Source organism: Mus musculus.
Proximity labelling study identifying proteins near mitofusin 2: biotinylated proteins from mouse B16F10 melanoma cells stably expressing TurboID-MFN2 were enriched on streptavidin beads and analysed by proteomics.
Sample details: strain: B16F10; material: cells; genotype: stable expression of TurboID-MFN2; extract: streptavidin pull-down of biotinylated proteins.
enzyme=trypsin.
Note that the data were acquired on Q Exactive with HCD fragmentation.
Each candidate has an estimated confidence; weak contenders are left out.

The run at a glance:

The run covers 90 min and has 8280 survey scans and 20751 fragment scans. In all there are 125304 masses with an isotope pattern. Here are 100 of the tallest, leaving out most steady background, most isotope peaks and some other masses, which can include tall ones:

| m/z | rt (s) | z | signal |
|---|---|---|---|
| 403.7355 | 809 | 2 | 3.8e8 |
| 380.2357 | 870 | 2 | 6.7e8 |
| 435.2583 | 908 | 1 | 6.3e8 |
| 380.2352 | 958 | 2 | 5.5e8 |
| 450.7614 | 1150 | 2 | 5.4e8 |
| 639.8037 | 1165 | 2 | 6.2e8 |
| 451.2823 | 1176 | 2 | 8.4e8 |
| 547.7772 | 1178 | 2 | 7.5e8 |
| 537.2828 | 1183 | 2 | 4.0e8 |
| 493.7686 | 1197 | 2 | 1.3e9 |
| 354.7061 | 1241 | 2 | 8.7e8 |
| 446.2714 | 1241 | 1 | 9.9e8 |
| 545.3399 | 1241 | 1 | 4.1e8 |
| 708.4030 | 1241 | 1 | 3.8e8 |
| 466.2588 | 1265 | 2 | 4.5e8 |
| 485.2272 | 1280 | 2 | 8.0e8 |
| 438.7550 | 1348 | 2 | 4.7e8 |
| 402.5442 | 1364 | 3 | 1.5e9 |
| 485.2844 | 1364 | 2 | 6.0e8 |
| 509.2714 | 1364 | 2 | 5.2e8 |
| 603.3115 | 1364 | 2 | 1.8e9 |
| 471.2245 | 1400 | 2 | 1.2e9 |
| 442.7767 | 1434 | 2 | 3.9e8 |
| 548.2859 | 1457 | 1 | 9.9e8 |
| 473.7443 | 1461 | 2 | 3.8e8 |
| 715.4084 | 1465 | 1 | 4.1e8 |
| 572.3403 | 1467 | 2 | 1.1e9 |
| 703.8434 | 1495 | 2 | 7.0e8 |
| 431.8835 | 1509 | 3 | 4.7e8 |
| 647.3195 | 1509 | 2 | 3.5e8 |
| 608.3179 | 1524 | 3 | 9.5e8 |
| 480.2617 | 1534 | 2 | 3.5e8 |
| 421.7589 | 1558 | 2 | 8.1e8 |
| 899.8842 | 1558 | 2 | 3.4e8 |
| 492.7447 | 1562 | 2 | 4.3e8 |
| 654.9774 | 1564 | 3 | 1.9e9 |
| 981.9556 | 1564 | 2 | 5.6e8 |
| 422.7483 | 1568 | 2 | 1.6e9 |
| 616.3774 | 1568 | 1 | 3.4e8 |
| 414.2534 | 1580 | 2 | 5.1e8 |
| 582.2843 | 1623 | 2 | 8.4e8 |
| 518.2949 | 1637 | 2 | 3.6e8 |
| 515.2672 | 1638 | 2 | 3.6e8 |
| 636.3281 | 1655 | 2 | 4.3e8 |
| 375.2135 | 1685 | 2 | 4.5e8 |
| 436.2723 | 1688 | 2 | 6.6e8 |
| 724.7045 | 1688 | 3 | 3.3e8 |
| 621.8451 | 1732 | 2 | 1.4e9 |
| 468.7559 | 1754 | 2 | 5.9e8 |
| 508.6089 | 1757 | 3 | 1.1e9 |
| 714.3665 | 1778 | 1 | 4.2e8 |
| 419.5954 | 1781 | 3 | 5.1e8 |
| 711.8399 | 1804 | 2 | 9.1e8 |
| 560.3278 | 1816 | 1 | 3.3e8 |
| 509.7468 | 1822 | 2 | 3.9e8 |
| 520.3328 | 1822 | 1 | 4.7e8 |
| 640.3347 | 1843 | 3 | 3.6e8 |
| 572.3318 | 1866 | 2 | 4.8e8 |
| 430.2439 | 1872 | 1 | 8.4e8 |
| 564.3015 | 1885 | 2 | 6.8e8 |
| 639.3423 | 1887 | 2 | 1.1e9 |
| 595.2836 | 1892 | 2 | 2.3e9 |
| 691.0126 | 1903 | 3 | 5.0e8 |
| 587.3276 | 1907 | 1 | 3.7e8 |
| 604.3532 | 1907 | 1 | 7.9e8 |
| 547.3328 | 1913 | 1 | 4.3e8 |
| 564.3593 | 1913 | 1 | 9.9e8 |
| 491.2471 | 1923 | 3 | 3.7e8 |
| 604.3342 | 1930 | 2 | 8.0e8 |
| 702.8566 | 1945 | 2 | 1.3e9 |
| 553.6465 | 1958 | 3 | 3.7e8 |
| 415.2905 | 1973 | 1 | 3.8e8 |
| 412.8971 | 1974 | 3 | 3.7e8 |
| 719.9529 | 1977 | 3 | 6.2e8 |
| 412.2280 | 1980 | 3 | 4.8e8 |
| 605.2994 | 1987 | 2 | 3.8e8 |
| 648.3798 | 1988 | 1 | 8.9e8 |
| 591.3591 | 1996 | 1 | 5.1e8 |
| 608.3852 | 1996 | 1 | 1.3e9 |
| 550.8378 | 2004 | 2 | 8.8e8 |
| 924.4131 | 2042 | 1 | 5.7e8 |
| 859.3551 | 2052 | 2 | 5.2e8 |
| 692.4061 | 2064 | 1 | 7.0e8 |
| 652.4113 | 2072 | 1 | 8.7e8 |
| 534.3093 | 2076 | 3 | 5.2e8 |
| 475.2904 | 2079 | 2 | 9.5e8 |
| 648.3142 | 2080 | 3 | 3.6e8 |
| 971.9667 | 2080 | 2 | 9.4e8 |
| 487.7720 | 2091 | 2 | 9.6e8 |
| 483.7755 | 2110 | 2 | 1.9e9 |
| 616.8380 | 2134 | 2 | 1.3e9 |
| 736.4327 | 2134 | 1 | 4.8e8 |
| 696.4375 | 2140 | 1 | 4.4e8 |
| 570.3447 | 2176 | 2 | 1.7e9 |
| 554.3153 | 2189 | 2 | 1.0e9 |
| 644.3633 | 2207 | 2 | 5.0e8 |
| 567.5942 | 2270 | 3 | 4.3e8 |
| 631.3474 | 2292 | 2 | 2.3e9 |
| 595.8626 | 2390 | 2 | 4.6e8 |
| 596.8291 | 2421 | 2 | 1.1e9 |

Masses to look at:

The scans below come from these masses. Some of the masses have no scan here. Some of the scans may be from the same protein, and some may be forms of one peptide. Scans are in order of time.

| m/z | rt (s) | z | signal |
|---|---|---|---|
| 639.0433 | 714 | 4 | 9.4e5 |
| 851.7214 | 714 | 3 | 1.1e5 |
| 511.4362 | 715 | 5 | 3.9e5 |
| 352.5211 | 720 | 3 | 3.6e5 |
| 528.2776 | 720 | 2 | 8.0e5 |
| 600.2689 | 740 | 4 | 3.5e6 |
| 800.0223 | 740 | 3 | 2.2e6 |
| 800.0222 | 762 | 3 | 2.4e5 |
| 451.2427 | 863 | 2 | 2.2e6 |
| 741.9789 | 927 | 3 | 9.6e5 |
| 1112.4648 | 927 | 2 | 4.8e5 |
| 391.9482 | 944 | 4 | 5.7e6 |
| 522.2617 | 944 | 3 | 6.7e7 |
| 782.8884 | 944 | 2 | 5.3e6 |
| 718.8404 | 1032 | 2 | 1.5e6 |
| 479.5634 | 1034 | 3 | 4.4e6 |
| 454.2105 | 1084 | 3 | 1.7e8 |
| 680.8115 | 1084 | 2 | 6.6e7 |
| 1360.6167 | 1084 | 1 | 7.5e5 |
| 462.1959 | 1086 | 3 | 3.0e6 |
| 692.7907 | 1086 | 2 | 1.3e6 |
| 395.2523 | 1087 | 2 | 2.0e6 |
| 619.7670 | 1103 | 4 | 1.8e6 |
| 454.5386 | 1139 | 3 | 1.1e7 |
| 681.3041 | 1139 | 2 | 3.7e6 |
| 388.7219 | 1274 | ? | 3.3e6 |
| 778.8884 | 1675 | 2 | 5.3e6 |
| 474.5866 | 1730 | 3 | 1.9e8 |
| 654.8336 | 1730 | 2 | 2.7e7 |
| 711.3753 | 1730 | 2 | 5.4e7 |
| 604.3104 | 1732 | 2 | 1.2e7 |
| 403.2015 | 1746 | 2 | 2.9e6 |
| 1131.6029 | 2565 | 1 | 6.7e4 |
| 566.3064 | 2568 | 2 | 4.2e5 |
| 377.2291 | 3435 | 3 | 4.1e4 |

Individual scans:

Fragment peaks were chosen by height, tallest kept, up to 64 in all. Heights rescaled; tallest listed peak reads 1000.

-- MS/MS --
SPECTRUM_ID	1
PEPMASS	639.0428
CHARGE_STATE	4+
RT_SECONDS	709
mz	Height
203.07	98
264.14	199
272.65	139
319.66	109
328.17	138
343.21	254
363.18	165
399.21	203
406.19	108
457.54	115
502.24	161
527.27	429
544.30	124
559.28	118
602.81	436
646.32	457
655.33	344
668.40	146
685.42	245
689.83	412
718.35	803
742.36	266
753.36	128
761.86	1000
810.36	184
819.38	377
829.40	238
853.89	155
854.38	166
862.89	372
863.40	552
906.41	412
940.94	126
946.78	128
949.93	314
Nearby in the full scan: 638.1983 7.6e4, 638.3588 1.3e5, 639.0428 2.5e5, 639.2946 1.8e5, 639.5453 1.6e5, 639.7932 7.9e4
Leading candidate: RQNQQSSSDSGSSSTSEDERPKR [99%]
From: Serine/arginine repetitive matrix protein 1 (Srrm1, Q52KI8)
Peak identities:
ion	m/z
int SD	203.07
b4 2+	264.14
b5-NH3 2+	319.66
b5 2+	328.17
y5 2+	343.21
b6-NH3 2+	363.18
b3	399.21
b7-H2O 2+	406.19
b4	527.27
y9 2+	559.28
y10 2+	602.81
y11 2+	646.32
b5	655.33
y5-NH3	668.40
y5	685.42
y12 2+	689.83
y13 2+	718.35
b6	742.36
y14-NH3 2+	753.36
y14 2+	761.86
y15-H2O 2+	810.36
y15 2+	819.38
b7	829.40
y16-H2O 2+	853.89
y16-NH3 2+	854.38
y16 2+	862.89
y16 2+ M+1	863.40
y17 2+	906.41
y18 2+	949.93

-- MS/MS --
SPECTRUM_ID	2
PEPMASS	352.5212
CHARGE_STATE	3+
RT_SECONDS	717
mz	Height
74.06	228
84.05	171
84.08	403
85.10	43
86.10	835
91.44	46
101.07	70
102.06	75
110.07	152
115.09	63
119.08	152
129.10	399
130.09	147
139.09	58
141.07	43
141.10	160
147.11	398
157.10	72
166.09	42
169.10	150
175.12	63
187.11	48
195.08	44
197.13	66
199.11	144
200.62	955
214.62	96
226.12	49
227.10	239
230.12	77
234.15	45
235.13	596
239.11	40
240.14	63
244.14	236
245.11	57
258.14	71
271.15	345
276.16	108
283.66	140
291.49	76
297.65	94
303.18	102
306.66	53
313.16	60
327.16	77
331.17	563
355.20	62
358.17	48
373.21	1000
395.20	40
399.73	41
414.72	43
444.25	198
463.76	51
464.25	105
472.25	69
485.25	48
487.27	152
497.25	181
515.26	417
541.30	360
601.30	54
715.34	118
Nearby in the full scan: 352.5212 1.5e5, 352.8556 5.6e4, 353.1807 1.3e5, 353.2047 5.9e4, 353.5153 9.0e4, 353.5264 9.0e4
Leading candidate: SRSPSPAPEK [99%]
From: Serine/arginine repetitive matrix protein 1 (Srrm1, Q52KI8)
Peak identities:
ion	m/z
y1 2+	74.06
E-H2O immonium	84.05
K-NH3 immonium	84.08
E immonium	102.06
y1-H2O	129.10
y1-NH3	130.09
int PA-CO	141.10
y1	147.11
b3 2+	166.09
int PA	169.10
y3 2+	187.11
b4 2+	214.62
b2	244.14
y2-H2O	258.14
y5 2+	271.15
y2	276.16
b6-H2O 2+	297.65
a3	303.18
b6 2+	306.66
b3-H2O	313.16
b3	331.17
y3-H2O	355.20
y3	373.21
int PAPE	395.20
y4	444.25
a5	487.27
b5-H2O	497.25
b5	515.26
y5	541.30

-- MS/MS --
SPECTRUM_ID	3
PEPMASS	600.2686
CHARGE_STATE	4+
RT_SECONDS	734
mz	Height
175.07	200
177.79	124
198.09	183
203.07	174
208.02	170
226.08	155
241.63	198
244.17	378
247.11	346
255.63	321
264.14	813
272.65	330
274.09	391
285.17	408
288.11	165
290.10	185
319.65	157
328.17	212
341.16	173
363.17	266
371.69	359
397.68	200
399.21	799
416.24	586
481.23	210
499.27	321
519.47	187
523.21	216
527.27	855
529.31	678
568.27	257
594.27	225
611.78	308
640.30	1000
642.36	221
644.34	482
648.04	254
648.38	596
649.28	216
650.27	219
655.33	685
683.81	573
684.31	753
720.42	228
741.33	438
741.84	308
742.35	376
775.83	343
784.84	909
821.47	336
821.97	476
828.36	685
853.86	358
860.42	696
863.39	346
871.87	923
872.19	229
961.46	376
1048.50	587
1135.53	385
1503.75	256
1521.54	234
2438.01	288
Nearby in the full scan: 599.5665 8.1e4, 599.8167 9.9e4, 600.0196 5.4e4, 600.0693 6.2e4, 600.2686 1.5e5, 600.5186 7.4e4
Leading candidate: RQNQQSSSDSGSSSTSEDERPK selected as M+1 [99%]
From: Serine/arginine repetitive matrix protein 1 (Srrm1, Q52KI8)
Peak identities:
ion	m/z
int SS	175.07
int SD	203.07
y2	244.17
b4-NH3 2+	255.63
b4 2+	264.14
b2	285.17
int SSD	290.10
b5-NH3 2+	319.65
b5 2+	328.17
b6-NH3 2+	363.17
b6 2+	371.69
b3	399.21
y8 2+	481.23
a4	499.27
b4	527.27
y4	529.31
y10 2+	568.27
y11 2+	611.78
y12 2+	640.30
y5	644.34
b5	655.33
y13 2+	683.81
y13 2+ M+1	684.31
y14 2+	741.33
y15-H2O 2+	775.83
y15 2+	784.84
y16 2+	828.36
y7	860.42
y17 2+	871.87
y8	961.46
y9	1048.50
y10	1135.53

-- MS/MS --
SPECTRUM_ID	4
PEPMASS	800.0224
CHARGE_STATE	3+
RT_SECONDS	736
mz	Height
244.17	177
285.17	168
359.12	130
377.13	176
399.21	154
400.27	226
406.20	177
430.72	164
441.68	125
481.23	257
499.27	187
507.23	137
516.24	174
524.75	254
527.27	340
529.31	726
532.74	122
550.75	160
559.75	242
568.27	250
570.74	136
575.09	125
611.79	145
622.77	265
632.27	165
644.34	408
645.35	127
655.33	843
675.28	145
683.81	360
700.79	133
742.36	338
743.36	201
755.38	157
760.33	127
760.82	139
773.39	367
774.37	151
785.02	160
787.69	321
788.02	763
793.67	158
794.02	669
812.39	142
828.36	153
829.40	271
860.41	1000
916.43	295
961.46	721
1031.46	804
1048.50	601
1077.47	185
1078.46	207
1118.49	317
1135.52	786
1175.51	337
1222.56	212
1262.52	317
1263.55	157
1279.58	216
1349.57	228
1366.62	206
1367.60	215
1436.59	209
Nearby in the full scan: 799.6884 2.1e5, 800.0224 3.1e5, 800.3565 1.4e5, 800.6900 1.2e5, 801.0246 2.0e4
Leading candidate: RQNQQSSSDSGSSSTSEDERPK selected as M+1 [99%]
From: Serine/arginine repetitive matrix protein 1 (Srrm1, Q52KI8)
Peak identities:
ion	m/z
y2	244.17
b2	285.17
int SSSD	377.13
b3	399.21
y3	400.27
b7-H2O 2+	406.20
y7 2+	430.72
y8 2+	481.23
a4	499.27
b9-H2O 2+	507.23
b9 2+	516.24
y9 2+	524.75
b4	527.27
y4	529.31
b10-H2O 2+	550.75
b10 2+	559.75
y10 2+	568.27
y11 2+	611.79
b12-H2O 2+	622.77
y5	644.34
b5	655.33
b13 2+	675.28
y13 2+	683.81
b6	742.36
y6-H2O	755.38
b15-H2O 2+	760.33
b15-NH3 2+	760.82
y6	773.39
precursor-NH3 3+	794.02
b7-NH3	812.39
y16 2+	828.36
b7	829.40
y7	860.41
b8	916.43
y8	961.46
b9	1031.46
y9	1048.50
b20 2+	1077.47
b10	1118.49
y10	1135.52
b11	1175.51
y11	1222.56
b12	1262.52
y12	1279.58
b13	1349.57
y13	1366.62
b14	1436.59

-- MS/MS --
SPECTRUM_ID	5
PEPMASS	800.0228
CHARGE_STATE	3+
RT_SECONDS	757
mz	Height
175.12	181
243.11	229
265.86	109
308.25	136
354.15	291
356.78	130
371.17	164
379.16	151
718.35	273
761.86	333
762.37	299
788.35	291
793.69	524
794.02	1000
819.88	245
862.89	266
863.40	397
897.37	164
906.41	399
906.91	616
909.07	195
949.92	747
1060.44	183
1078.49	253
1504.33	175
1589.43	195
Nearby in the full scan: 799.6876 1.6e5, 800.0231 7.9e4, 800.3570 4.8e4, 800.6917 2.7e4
Leading candidate: QNQQSSSDSGSSSTSEDERPKR selected as M+1 [90%]
From: Serine/arginine repetitive matrix protein 1 (Srrm1, Q52KI8)
Peak identities:
ion	m/z
y1	175.12
b2	243.11
b3-NH3	354.15
b3	371.17
y13 2+	718.35
y14 2+	761.86
precursor-H2O 3+	793.69
precursor-NH3 3+	794.02
y16 2+	862.89
y17 2+	906.41
y17 2+ M+1	906.91
y18 2+	949.92

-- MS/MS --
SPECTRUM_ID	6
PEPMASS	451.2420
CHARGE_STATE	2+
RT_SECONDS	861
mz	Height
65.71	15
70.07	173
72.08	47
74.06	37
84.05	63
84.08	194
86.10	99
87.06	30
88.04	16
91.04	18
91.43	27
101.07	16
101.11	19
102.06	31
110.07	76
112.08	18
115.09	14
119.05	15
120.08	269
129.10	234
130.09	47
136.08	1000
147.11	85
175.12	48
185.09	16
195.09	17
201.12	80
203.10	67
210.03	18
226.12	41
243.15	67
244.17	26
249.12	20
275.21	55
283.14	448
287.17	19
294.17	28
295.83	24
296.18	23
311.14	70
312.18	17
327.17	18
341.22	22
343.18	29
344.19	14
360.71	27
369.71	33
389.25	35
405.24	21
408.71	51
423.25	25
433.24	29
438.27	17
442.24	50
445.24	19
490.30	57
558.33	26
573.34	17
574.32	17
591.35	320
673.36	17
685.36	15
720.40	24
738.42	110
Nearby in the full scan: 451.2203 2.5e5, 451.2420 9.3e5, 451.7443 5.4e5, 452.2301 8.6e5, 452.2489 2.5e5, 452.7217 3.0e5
Leading candidate: YFTTNKK [99%]
From: AP-2 complex subunit beta (Ap2b1, Q9DBG3)
Peak identities:
ion	m/z
T immonium	74.06
K-NH3 immonium	84.08
N immonium	87.06
K immonium	101.11
F immonium	120.08
y1-H2O	129.10
y1-NH3	130.09
Y immonium	136.08
y1	147.11
int TT-H2O	185.09
int TT	203.10
int NK	243.15
int FT	249.12
y2	275.21
a2	283.14
y5-H2O 2+	287.17
y5 2+	296.18
b2	311.14
int TNK	344.19
y6-H2O 2+	360.71
y6 2+	369.71
y3	389.25
precursor-H2O 2+	442.24
int TTNK	445.24
y4	490.30
y5-H2O	573.34
y5-NH3	574.32
y5	591.35
y6-H2O	720.40
y6	738.42

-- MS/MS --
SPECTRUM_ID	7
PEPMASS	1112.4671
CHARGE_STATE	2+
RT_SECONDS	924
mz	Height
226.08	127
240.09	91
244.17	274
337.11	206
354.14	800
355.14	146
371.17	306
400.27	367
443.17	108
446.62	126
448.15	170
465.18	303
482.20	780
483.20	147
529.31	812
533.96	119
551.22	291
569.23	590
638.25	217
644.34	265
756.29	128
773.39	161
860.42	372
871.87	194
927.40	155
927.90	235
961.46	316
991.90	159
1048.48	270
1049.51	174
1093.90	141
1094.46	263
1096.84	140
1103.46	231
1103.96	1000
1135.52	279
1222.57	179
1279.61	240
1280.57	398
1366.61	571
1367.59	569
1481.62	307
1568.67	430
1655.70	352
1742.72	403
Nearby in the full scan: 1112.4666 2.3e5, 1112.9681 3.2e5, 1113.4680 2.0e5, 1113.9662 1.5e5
Leading candidate: (-17.03)-QNQQSSSDSGSSSTSEDERPK [99%]
From: Serine/arginine repetitive matrix protein 1 (Srrm1, Q52KI8)
Peak identities:
ion	m/z
b2	226.08
y2	244.17
b3-NH3	337.11
b3	354.14
int NQQ	371.17
y3	400.27
b4-NH3	465.18
b4	482.20
y4	529.31
b5-H2O	551.22
b5	569.23
b6-H2O	638.25
y5	644.34
y6	773.39
y7	860.42
y17 2+	871.87
y18-NH3 2+	927.40
y18-NH3 2+ M+1	927.90
y8	961.46
y9	1048.48
precursor-H2O 2+	1103.46
precursor-NH3 2+	1103.96
y10	1135.52
y11	1222.57
y13	1366.61
y14	1481.62
y15	1568.67
y16	1655.70
y17	1742.72

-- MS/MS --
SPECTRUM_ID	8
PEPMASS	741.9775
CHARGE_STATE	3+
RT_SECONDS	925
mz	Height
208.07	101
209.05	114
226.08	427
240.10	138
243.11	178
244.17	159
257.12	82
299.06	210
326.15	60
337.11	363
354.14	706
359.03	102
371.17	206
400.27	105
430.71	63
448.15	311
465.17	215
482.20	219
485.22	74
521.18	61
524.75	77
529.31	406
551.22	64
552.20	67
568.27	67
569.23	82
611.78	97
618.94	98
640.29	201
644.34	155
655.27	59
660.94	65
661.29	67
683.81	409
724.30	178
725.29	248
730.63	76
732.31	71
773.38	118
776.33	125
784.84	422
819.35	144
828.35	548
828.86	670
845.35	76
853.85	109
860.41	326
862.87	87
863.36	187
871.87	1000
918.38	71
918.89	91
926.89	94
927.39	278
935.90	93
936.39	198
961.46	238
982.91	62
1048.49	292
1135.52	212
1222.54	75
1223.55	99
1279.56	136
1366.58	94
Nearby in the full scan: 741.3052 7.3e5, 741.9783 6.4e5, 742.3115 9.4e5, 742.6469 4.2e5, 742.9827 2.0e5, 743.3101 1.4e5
Same neutral mass as scan 7, in a different charge state and at about the same time. The peaks in common include scan 7's y4, y5, y6, y7, y8, y9, y10 and y17 2+.
Leading candidate: (-17.03)-QNQQSSSDSGSSSTSEDERPK [99%]
From: Serine/arginine repetitive matrix protein 1 (Srrm1, Q52KI8)
Peak identities:
ion	m/z
b2-H2O	208.07
b2-NH3	209.05
b2	226.08
int NQ	243.11
y2	244.17
int QQ	257.12
a3	326.15
b3-NH3	337.11
b3	354.14
int NQQ	371.17
y3	400.27
y7 2+	430.71
b4-NH3	465.17
b4	482.20
y9 2+	524.75
y4	529.31
b5-H2O	551.22
b5-NH3	552.20
y10 2+	568.27
b5	569.23
y11 2+	611.78
y12 2+	640.29
y5	644.34
y13 2+	683.81
b7-H2O	725.29
y14-H2O 2+	732.31
y6	773.38
y15-NH3 2+	776.33
y15 2+	784.84
y16-H2O 2+	819.35
y16 2+	828.35
y16 2+ M+1	828.86
y7	860.41
y17-H2O 2+	862.87
y17-NH3 2+	863.36
y17 2+	871.87
y18-H2O 2+	926.89
y18-NH3 2+	927.39
y18 2+	935.90
y18 2+ M+1	936.39
y8	961.46
y9	1048.49
y10	1135.52
y11	1222.54
y11 M+1	1223.55
y12	1279.56

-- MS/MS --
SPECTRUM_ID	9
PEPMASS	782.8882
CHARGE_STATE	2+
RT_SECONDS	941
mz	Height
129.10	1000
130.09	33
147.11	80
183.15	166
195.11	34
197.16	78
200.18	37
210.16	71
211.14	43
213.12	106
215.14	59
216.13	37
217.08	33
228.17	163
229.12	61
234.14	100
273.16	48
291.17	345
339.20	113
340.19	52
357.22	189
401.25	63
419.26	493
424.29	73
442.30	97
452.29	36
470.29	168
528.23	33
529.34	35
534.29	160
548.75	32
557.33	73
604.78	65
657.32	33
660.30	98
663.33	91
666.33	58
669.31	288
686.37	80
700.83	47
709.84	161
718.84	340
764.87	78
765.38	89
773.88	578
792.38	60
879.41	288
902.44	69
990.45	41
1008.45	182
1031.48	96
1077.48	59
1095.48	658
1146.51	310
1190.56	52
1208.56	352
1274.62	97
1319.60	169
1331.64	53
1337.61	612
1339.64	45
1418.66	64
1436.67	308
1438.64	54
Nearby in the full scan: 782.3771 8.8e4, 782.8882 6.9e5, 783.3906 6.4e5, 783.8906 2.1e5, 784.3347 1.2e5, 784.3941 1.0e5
Leading candidate: KVELSESEEDKGSK [99%]
From: Serine/arginine repetitive matrix protein 1 (Srrm1, Q52KI8)
Peak identities:
ion	m/z
y1-H2O	129.10
y1-NH3	130.09
y1	147.11
a2	200.18
b2-H2O	210.16
b2-NH3	211.14
y2-H2O	216.13
int SE	217.08
b2	228.17
int VE	229.12
y2	234.14
y3-H2O	273.16
y3	291.17
b3-H2O	339.20
b3-NH3	340.19
b3	357.22
y4-H2O	401.25
y4	419.26
a4	442.30
b4-H2O	452.29
b4	470.29
a5	529.34
y5	534.29
b5	557.33
y11 2+	604.78
b12-H2O 2+	657.32
y12-H2O 2+	660.30
y6	663.33
b12 2+	666.33
y12 2+	669.31
b6	686.37
b13-H2O 2+	700.83
b13 2+	709.84
y13 2+	718.84
precursor-H2O 2+	773.88
y7	792.38
y8	879.41
b8	902.44
y9-H2O	990.45
y9	1008.45
b9	1031.48
y10-H2O	1077.48
y10	1095.48
b10	1146.51
y11-H2O	1190.56
y11	1208.56
b11	1274.62
y12-H2O	1319.60
b12	1331.64
y12	1337.61
b13	1418.66
y13	1436.67

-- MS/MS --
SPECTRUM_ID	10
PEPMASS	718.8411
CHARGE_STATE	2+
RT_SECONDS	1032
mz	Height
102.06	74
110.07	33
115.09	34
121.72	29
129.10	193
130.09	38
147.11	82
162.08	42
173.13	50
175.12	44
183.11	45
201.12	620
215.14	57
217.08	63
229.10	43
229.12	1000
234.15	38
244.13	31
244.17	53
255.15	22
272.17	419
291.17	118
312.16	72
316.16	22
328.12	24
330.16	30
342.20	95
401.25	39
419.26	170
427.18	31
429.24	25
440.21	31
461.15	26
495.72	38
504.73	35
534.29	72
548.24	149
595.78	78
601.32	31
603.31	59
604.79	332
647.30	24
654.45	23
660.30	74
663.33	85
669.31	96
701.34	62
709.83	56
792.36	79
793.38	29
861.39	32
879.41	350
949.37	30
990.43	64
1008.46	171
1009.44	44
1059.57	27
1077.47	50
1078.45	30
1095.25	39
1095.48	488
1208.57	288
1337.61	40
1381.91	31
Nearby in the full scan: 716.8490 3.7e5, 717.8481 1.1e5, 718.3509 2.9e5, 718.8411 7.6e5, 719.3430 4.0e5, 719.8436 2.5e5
Compared with scan 9, this peptide measures about 128.09 Da lighter. Recurring here: that scan's y6, y8, y9, y10, y11, y11 2+, y12 and y12 2+. Moved by the same mass: scan 9's b3 to 229.12 (b2 here), b4 to 342.20 (b3 here), b5 to 429.24 (b4 here).
Leading candidate: VELSESEEDKGSK [99%]
From: Serine/arginine repetitive matrix protein 1 (Srrm1, Q52KI8)
Peak identities:
ion	m/z
E immonium	102.06
y1-H2O	129.10
y1-NH3	130.09
y1	147.11
a2	201.12
int SE	217.08
b2	229.12
y2	234.15
int DK	244.13
y3	291.17
b3	342.20
y4-H2O	401.25
y4	419.26
b4	429.24
y8 2+	440.21
y9-H2O 2+	495.72
y9 2+	504.73
y5	534.29
y10 2+	548.24
y11-H2O 2+	595.78
y11 2+	604.79
y12-H2O 2+	660.30
y6	663.33
y12 2+	669.31
precursor-H2O 2+	709.83
y8-H2O	861.39
y8	879.41
y9-H2O	990.43
y9	1008.46
y10-H2O	1077.47
y10-NH3	1078.45
y10	1095.48
y11	1208.57
y12	1337.61

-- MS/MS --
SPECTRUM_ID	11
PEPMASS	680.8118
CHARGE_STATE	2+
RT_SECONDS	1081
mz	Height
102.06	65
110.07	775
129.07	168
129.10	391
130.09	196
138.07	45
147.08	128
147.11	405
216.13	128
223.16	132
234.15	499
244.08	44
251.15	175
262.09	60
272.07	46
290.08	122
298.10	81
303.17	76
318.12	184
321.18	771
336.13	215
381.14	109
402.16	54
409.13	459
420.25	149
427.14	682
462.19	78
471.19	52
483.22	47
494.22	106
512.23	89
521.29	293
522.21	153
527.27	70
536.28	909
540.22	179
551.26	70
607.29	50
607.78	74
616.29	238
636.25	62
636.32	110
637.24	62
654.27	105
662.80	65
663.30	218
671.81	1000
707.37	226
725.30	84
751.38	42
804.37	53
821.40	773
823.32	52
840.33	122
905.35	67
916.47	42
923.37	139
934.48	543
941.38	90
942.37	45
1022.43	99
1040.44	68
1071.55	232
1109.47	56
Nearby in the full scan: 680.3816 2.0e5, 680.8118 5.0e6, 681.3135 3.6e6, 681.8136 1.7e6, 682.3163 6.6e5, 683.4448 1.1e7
Leading candidate: EC(+57.02)HLNADTVSSK [99%]
From: AP-2 complex subunit beta (Ap2b1, Q9DBG3)
Peak identities:
ion	m/z
a1	102.06
H immonium	110.07
y1-H2O	129.10
y1-NH3	130.09
y1	147.11
y2-H2O	216.13
int HL-CO	223.16
y2	234.15
int HL	251.15
a2	262.09
b2-H2O	272.07
b2	290.08
int C(+57.02)H	298.10
y3-H2O	303.17
y3	321.18
int NADT	402.16
b3-H2O	409.13
y4	420.25
b3	427.14
b8-H2O 2+	462.19
b8 2+	471.19
a4	512.23
y5	521.29
b4-H2O	522.21
y10-H2O 2+	527.27
y10 2+	536.28
b4	540.22
y11-H2O 2+	607.29
y11-NH3 2+	607.78
y11 2+	616.29
y6	636.32
b5-NH3	637.24
b5	654.27
precursor-H2O 2+	671.81
b6	725.30
y8-NH3	804.37
y8	821.40
b7	840.33
y9-H2O	916.47
b8-H2O	923.37
y9	934.48
b8	941.38
b9-H2O	1022.43
b9	1040.44
y10	1071.55
b10-H2O	1109.47

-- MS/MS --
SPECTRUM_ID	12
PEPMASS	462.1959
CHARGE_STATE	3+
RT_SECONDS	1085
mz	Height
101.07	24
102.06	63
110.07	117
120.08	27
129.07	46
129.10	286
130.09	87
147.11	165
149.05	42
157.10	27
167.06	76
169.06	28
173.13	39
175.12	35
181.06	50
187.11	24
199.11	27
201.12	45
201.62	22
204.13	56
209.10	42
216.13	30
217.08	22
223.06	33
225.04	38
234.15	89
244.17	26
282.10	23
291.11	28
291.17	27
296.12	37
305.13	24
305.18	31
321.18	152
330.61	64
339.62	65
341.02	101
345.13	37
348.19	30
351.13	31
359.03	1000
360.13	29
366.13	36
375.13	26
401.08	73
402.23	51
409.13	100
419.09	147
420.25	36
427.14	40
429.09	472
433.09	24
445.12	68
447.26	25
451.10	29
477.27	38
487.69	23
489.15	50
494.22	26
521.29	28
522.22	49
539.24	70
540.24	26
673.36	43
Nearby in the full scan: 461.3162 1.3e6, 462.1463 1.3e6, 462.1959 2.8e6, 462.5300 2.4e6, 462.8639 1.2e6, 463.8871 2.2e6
Compared with scan 11, the neutral mass is about 23.96 Da heavier. Shared peaks include that scan's y1, y2, y3, y4 and y5. Moved by the same mass: scan 11's b3 to 451.10.
Leading candidate: EC(+57.02)HLNADTVSSK with an aluminium ion in place of three protons (+23.958 Da); the site is not settled [90%]
From: AP-2 complex subunit beta (Ap2b1, Q9DBG3)
Peak identities:
ion	m/z
H immonium	110.07
y1-H2O	129.10
y1-NH3	130.09
y1	147.11
y4-H2O 2+	201.62
y2-H2O	216.13
y2	234.15
y3	321.18
b5-H2O 2+	330.61
b5 2+	339.62
b6-H2O 2+	366.13
b6 2+	375.13
y4-H2O	402.23
y4	420.25
b3-H2O	433.09
b3	451.10
y5	521.29

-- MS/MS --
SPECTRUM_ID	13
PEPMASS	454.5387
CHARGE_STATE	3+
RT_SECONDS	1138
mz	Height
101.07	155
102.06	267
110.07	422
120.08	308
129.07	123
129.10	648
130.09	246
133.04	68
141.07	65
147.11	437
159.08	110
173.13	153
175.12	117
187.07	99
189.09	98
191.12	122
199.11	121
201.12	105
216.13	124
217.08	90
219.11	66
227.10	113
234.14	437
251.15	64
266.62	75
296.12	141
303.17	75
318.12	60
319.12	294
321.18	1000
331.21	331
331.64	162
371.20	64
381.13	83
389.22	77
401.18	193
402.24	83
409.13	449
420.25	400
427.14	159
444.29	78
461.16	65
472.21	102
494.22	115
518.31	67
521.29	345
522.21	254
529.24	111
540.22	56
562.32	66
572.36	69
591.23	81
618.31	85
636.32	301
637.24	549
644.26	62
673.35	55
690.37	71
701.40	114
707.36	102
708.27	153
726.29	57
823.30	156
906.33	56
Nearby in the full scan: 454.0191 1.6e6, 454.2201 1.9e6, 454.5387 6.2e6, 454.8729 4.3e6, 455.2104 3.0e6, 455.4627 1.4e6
Against scan 11, the neutral mass is about 0.99 Da heavier. Recurring here: scan 11's b3, b4, y1, y2, y3, y4, y5 and y6. Moved by the same mass: that scan's b6 to 726.29.
Leading candidate: EC(+57.02)HLN(+0.98)ADTVSSK [99%]
From: AP-2 complex subunit beta (Ap2b1, Q9DBG3)
Peak identities:
ion	m/z
a1	102.06
H immonium	110.07
y1-H2O	129.10
y1-NH3	130.09
C(cam) immonium	133.04
y1	147.11
int N(+0.98)A-CO	159.08
int TV-CO	173.13
int N(+0.98)A	187.07
int DT-CO	189.09
int TV	201.12
y2-H2O	216.13
int DT	217.08
y2	234.14
int HL	251.15
y3-H2O	303.17
b5-H2O 2+	319.12
y3	321.18
y4-H2O	402.24
b3-H2O	409.13
y4	420.25
b3	427.14
y5	521.29
b4-H2O	522.21
b4	540.22
y6-H2O	618.31
y6	636.32
b5-H2O	637.24
y7	707.36
b6	726.29
b7-H2O	823.30

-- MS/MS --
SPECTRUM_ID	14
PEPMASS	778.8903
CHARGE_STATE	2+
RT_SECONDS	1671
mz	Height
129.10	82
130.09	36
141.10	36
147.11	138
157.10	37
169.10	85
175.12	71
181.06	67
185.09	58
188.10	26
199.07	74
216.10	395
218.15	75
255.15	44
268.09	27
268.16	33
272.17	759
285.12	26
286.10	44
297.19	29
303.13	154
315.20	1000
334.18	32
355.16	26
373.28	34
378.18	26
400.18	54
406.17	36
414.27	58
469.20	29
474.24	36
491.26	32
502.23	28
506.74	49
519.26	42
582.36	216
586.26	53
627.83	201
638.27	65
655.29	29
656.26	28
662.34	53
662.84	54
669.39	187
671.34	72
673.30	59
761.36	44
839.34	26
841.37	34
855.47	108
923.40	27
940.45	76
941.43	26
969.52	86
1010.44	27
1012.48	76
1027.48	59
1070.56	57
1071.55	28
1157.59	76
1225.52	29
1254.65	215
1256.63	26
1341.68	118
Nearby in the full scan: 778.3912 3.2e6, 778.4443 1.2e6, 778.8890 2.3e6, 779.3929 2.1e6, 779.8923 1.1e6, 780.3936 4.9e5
Leading candidate: SQSPSTNWSPAVPAK [99%]
From: Serine/arginine repetitive matrix protein 1 (Srrm1, Q52KI8)
Peak identities:
ion	m/z
y1-H2O	129.10
y1-NH3	130.09
int PA-CO	141.10
y1	147.11
int SP-CO	157.10
int PA	169.10
int SP	185.09
a2	188.10
b2-NH3	199.07
b2	216.10
y2	218.15
int PAV	268.16
b3-H2O	285.12
b3-NH3	286.10
y3-H2O	297.19
b3	303.13
y3	315.20
b4	400.18
y4	414.27
b5-H2O	469.20
y6	582.36
int PSTNW	586.26
y12 2+	627.83
y13-H2O 2+	662.34
y13-NH3 2+	662.84
y7	669.39
y13 2+	671.34
int PSTNWS	673.30
y8	855.47
y9	969.52
y10	1070.56
y11	1157.59
y12	1254.65
y13	1341.68

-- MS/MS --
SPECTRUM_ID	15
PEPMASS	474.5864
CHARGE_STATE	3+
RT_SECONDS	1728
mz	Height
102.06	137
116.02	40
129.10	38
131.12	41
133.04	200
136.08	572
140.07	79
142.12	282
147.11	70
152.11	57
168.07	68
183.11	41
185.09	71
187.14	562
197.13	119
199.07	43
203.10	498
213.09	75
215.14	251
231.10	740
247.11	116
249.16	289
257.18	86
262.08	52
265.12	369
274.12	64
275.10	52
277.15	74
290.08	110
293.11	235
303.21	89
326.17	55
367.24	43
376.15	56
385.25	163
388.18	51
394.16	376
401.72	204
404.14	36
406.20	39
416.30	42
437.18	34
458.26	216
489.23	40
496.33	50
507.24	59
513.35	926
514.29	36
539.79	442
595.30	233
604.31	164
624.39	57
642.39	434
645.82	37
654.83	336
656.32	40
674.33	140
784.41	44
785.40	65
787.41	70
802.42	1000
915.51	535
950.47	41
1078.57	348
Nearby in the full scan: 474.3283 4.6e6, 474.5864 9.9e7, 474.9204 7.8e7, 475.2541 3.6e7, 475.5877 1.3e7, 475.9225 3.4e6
Leading candidate: ITEYLC(+57.02)EPLRK [99%]
From: AP-2 complex subunit beta (Ap2b1, Q9DBG3) (or a close relative)
Peak identities:
ion	m/z
E immonium	102.06
y1-H2O	129.10
C(cam) immonium	133.04
Y immonium	136.08
y1	147.11
a2	187.14
b2-H2O	197.13
int TE-CO	203.10
int TE-H2O	213.09
b2	215.14
int TE	231.10
int YL-CO	249.16
y4 2+	257.18
int C(+57.02)E-CO	262.08
int EY-CO	265.12
int LC(+57.02)	274.12
int EY-H2O	275.10
int YL	277.15
int C(+57.02)E	290.08
int EY	293.11
y2	303.21
b3-H2O	326.17
int PLR	367.24
int TEY-H2O	376.15
int EYL-H2O	388.18
int TEY	394.16
y6 2+	401.72
int EYL	406.20
y3	416.30
int YLC(+57.02)	437.18
y7 2+	458.26
b4-H2O	489.23
b4	507.24
y4	513.35
y8 2+	539.79
y9-H2O 2+	595.30
y9 2+	604.31
y5-H2O	624.39
y5	642.39
y10-H2O 2+	645.82
y10 2+	654.83
y6-H2O	784.41
y6-NH3	785.40
y6	802.42
y7	915.51
y8	1078.57

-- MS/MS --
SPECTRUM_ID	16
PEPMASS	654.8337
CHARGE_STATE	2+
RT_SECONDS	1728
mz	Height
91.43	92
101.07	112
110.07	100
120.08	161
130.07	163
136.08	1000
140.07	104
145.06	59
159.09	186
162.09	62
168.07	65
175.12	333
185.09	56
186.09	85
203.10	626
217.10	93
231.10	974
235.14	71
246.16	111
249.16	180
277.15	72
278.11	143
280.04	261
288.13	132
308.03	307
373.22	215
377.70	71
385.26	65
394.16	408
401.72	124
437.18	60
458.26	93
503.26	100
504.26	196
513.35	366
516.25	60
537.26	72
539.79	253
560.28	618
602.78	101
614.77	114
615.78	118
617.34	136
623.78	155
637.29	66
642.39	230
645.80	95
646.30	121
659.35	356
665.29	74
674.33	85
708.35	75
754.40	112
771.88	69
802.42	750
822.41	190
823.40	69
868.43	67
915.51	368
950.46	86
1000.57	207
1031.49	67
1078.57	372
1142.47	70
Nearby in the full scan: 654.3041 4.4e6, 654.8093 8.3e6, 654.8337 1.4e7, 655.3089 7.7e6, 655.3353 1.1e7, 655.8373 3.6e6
Against scan 15, this peptide measures about 113.08 Da lighter. The two peak together, so the shorter may have broken off the longer in the ion source. Recurring here: that scan's y4, y5, y6, y6 2+, y7, y7 2+, y8 and y8 2+. Moved by the same mass: scan 15's b4 to 394.16 (b3 here).
Leading candidate: TEYLC(+57.02)EPLRK [99%]
From: AP-2 complex subunit beta (Ap2b1, Q9DBG3) (or a close relative)
Peak identities:
ion	m/z
Y immonium	136.08
a2	203.10
b2	231.10
int YL-CO	249.16
int YL	277.15
b3	394.16
y6 2+	401.72
int YLC(+57.02)	437.18
y7 2+	458.26
y4	513.35
y8 2+	539.79
y5	642.39
y6	802.42
y7	915.51
y8	1078.57

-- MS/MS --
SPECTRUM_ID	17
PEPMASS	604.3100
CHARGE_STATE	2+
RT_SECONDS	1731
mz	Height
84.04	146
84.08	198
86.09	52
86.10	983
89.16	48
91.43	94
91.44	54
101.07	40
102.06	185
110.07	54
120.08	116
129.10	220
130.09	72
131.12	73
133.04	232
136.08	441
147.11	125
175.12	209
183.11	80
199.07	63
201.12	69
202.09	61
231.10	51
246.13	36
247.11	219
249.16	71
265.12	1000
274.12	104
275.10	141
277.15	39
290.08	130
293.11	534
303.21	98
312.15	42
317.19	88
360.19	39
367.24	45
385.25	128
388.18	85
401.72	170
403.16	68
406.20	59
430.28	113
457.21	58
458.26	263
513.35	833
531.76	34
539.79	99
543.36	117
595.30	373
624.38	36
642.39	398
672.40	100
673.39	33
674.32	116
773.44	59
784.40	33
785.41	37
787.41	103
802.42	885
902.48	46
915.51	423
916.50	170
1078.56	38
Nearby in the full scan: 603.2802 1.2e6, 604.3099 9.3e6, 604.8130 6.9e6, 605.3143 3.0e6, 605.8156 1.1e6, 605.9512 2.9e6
Relative to scan 16, the neutral mass is about 101.05 Da lighter. The two peak together, so the shorter may have broken off the longer in the ion source. Shared peaks include scan 16's y4, y5, y6, y6 2+, y7, y7 2+, y8 and y8 2+. Shifted by that mass: that scan's b3 to 293.11 (b2 here).
Leading candidate: EYLC(+57.02)EPLRK [99%]
From: AP-2 complex subunit beta (Ap2b1, Q9DBG3) (or a close relative)
Peak identities:
ion	m/z
E-H2O immonium	84.04
K-NH3 immonium	84.08
L/I immonium	86.10
a1	102.06
y1-H2O	129.10
y1-NH3	130.09
C(cam) immonium	133.04
Y immonium	136.08
y1	147.11
int LC(+57.02)-CO	246.13
int YL-CO	249.16
a2	265.12
int LC(+57.02)	274.12
b2-H2O	275.10
int YL	277.15
int C(+57.02)E	290.08
b2	293.11
y2	303.21
int PLR	367.24
b3-H2O	388.18
y6 2+	401.72
int LC(+57.02)E	403.16
b3	406.20
y7 2+	458.26
y4	513.35
y8 2+	539.79
precursor-H2O 2+	595.30
y5-H2O	624.38
y5	642.39
y6	802.42
y7	915.51
y8	1078.56

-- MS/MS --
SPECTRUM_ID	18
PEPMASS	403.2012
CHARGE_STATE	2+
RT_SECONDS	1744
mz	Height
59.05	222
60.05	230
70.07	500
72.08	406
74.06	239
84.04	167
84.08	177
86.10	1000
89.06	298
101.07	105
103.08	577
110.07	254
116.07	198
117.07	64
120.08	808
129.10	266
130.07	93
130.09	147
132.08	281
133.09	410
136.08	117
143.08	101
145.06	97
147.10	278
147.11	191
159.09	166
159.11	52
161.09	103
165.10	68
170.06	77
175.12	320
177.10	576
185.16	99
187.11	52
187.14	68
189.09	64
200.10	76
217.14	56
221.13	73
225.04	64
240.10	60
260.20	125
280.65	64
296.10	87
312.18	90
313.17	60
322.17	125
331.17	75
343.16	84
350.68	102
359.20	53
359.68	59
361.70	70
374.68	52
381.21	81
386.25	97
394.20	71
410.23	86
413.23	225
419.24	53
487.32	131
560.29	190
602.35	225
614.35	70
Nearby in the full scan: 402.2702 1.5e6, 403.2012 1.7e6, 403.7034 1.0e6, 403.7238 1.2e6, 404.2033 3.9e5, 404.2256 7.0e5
Leading candidate: SGTFTHR [90%]
From: AP-2 complex subunit beta (Ap2b1, Q9DBG3)
Peak identities:
ion	m/z
a1	60.05
T immonium	74.06
H immonium	110.07
a2	117.07
F immonium	120.08
b2	145.06
y1	175.12
y4 2+	280.65
y2	312.18
y5-H2O 2+	322.17
y5 2+	331.17
y6-H2O 2+	350.68
y6 2+	359.68
precursor-H2O 2+	394.20
y3	413.23
y4	560.29

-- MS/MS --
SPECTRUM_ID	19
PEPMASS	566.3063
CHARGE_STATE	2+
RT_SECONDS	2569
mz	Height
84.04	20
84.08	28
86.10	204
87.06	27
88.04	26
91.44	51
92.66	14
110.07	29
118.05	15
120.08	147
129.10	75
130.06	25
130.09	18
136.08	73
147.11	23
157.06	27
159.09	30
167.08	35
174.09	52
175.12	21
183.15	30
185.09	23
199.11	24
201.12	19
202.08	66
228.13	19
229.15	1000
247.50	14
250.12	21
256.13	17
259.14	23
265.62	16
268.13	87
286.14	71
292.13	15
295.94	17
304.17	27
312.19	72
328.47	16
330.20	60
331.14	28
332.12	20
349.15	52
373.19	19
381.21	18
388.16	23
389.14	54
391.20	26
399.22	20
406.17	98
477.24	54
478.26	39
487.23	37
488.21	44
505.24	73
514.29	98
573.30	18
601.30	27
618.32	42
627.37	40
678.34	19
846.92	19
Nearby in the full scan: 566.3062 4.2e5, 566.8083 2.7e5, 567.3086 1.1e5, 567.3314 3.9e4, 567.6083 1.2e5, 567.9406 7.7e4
Leading candidate: NSFGVIPSTPL [99%]
From: AP-2 complex subunit beta (Ap2b1, Q9DBG3)
Peak identities:
ion	m/z
L/I immonium	86.10
a1	87.06
F immonium	120.08
int PS-H2O	167.08
a2	174.09
int PS	185.09
int TP	199.11
b2	202.08
y2	229.15
int PST-H2O	268.13
int PST	286.14
int SFG	292.13
int FGV	304.17
y3-H2O	312.19
y3	330.20
b3-H2O	331.14
b3-NH3	332.12
b3	349.15
b4-H2O	388.16
b4-NH3	389.14
int SFGV	391.20
y4-H2O	399.22
b4	406.17
a5	477.24
b5-H2O	487.23
b5-NH3	488.21
b5	505.24
y5	514.29
b6-NH3	601.30
b6	618.32
y6	627.37

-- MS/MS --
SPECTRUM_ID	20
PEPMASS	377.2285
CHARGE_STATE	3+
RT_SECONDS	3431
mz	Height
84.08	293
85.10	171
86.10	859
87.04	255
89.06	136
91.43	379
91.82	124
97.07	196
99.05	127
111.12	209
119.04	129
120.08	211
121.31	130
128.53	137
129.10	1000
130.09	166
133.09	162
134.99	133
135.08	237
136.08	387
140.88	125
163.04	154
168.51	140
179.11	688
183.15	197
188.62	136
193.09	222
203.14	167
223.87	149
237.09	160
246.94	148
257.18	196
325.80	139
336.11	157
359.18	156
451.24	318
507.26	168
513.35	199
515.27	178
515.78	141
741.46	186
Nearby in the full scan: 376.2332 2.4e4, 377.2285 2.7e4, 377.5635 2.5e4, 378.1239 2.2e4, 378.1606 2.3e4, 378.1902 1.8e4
Leading candidate: not identified

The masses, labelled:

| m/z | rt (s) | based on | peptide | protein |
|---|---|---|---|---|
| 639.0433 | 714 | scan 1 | RQNQQSSSDSGSSSTSEDERPKR | Srrm1 |
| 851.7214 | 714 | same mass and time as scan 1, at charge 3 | RQNQQSSSDSGSSSTSEDERPKR | Srrm1 |
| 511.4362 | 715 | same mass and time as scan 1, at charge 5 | RQNQQSSSDSGSSSTSEDERPKR | Srrm1 |
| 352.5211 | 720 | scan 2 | SRSPSPAPEK | Srrm1 |
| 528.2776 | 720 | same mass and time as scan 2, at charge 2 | SRSPSPAPEK | Srrm1 |
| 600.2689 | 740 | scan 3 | RQNQQSSSDSGSSSTSEDERPK selected as M+1 | Srrm1 |
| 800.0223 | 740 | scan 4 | RQNQQSSSDSGSSSTSEDERPK selected as M+1 | Srrm1 |
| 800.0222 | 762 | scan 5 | QNQQSSSDSGSSSTSEDERPKR selected as M+1 | Srrm1 |
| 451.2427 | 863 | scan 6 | YFTTNKK | Ap2b1 |
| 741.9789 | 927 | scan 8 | (-17.03)-QNQQSSSDSGSSSTSEDERPK | Srrm1 |
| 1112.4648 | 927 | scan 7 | (-17.03)-QNQQSSSDSGSSSTSEDERPK | Srrm1 |
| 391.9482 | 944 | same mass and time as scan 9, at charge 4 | KVELSESEEDKGSK | Srrm1 |
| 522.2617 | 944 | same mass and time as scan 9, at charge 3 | KVELSESEEDKGSK | Srrm1 |
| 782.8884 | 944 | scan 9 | KVELSESEEDKGSK | Srrm1 |
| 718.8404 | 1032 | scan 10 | VELSESEEDKGSK | Srrm1 |
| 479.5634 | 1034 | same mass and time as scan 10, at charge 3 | VELSESEEDKGSK | Srrm1 |
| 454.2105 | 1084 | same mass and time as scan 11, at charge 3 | EC(+57.02)HLNADTVSSK | Ap2b1 |
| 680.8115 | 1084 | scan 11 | EC(+57.02)HLNADTVSSK | Ap2b1 |
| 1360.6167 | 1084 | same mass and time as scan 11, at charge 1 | EC(+57.02)HLNADTVSSK | Ap2b1 |
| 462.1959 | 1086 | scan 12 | EC(+57.02)HLNADTVSSK, carrying an aluminium ion in place of three protons (+23.958 Da) at an undetermined site | Ap2b1 |
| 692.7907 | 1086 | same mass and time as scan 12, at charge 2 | EC(+57.02)HLNADTVSSK with an aluminium ion in place of three protons (+23.958 Da) (unlocalised) | Ap2b1 |
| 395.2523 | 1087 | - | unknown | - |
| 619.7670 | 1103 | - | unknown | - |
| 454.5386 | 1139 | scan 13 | EC(+57.02)HLN(+0.98)ADTVSSK | Ap2b1 |
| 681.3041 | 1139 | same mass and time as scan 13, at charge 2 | EC(+57.02)HLN(+0.98)ADTVSSK | Ap2b1 |
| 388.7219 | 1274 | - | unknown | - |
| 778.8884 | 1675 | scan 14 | SQSPSTNWSPAVPAK | Srrm1 |
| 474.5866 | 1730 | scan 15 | ITEYLC(+57.02)EPLRK | Ap2b1 (or a close relative) |
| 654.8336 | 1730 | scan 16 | TEYLC(+57.02)EPLRK | Ap2b1 (or a close relative) |
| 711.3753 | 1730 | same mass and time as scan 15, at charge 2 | ITEYLC(+57.02)EPLRK | Ap2b1 (or a close relative) |
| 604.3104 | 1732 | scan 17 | EYLC(+57.02)EPLRK | Ap2b1 (or a close relative) |
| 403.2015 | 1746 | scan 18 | SGTFTHR | Ap2b1 |
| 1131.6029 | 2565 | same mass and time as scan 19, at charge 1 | NSFGVIPSTPL | Ap2b1 |
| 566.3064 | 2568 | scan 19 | NSFGVIPSTPL | Ap2b1 |
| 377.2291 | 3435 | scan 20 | unknown | - |

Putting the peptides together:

- Scans 1, 2, 3, 4, 5, 7, 8, 9, 10 and 14: 8 peptides of Serine/arginine repetitive matrix protein 1 (Srrm1, Q52KI8). These scans cover residues 207-216, 457-470, 485-507 and 814-828 of its 946 residues.
- Scans 6, 11, 12, 13, 15, 16, 17, 18 and 19: 7 peptides of AP-2 complex subunit beta (Ap2b1, Q9DBG3). These scans cover residues 6-12, 118-128, 726-732, 760-770 and 856-867 of its 937 residues. 3 of the peptides could also come from a close relative.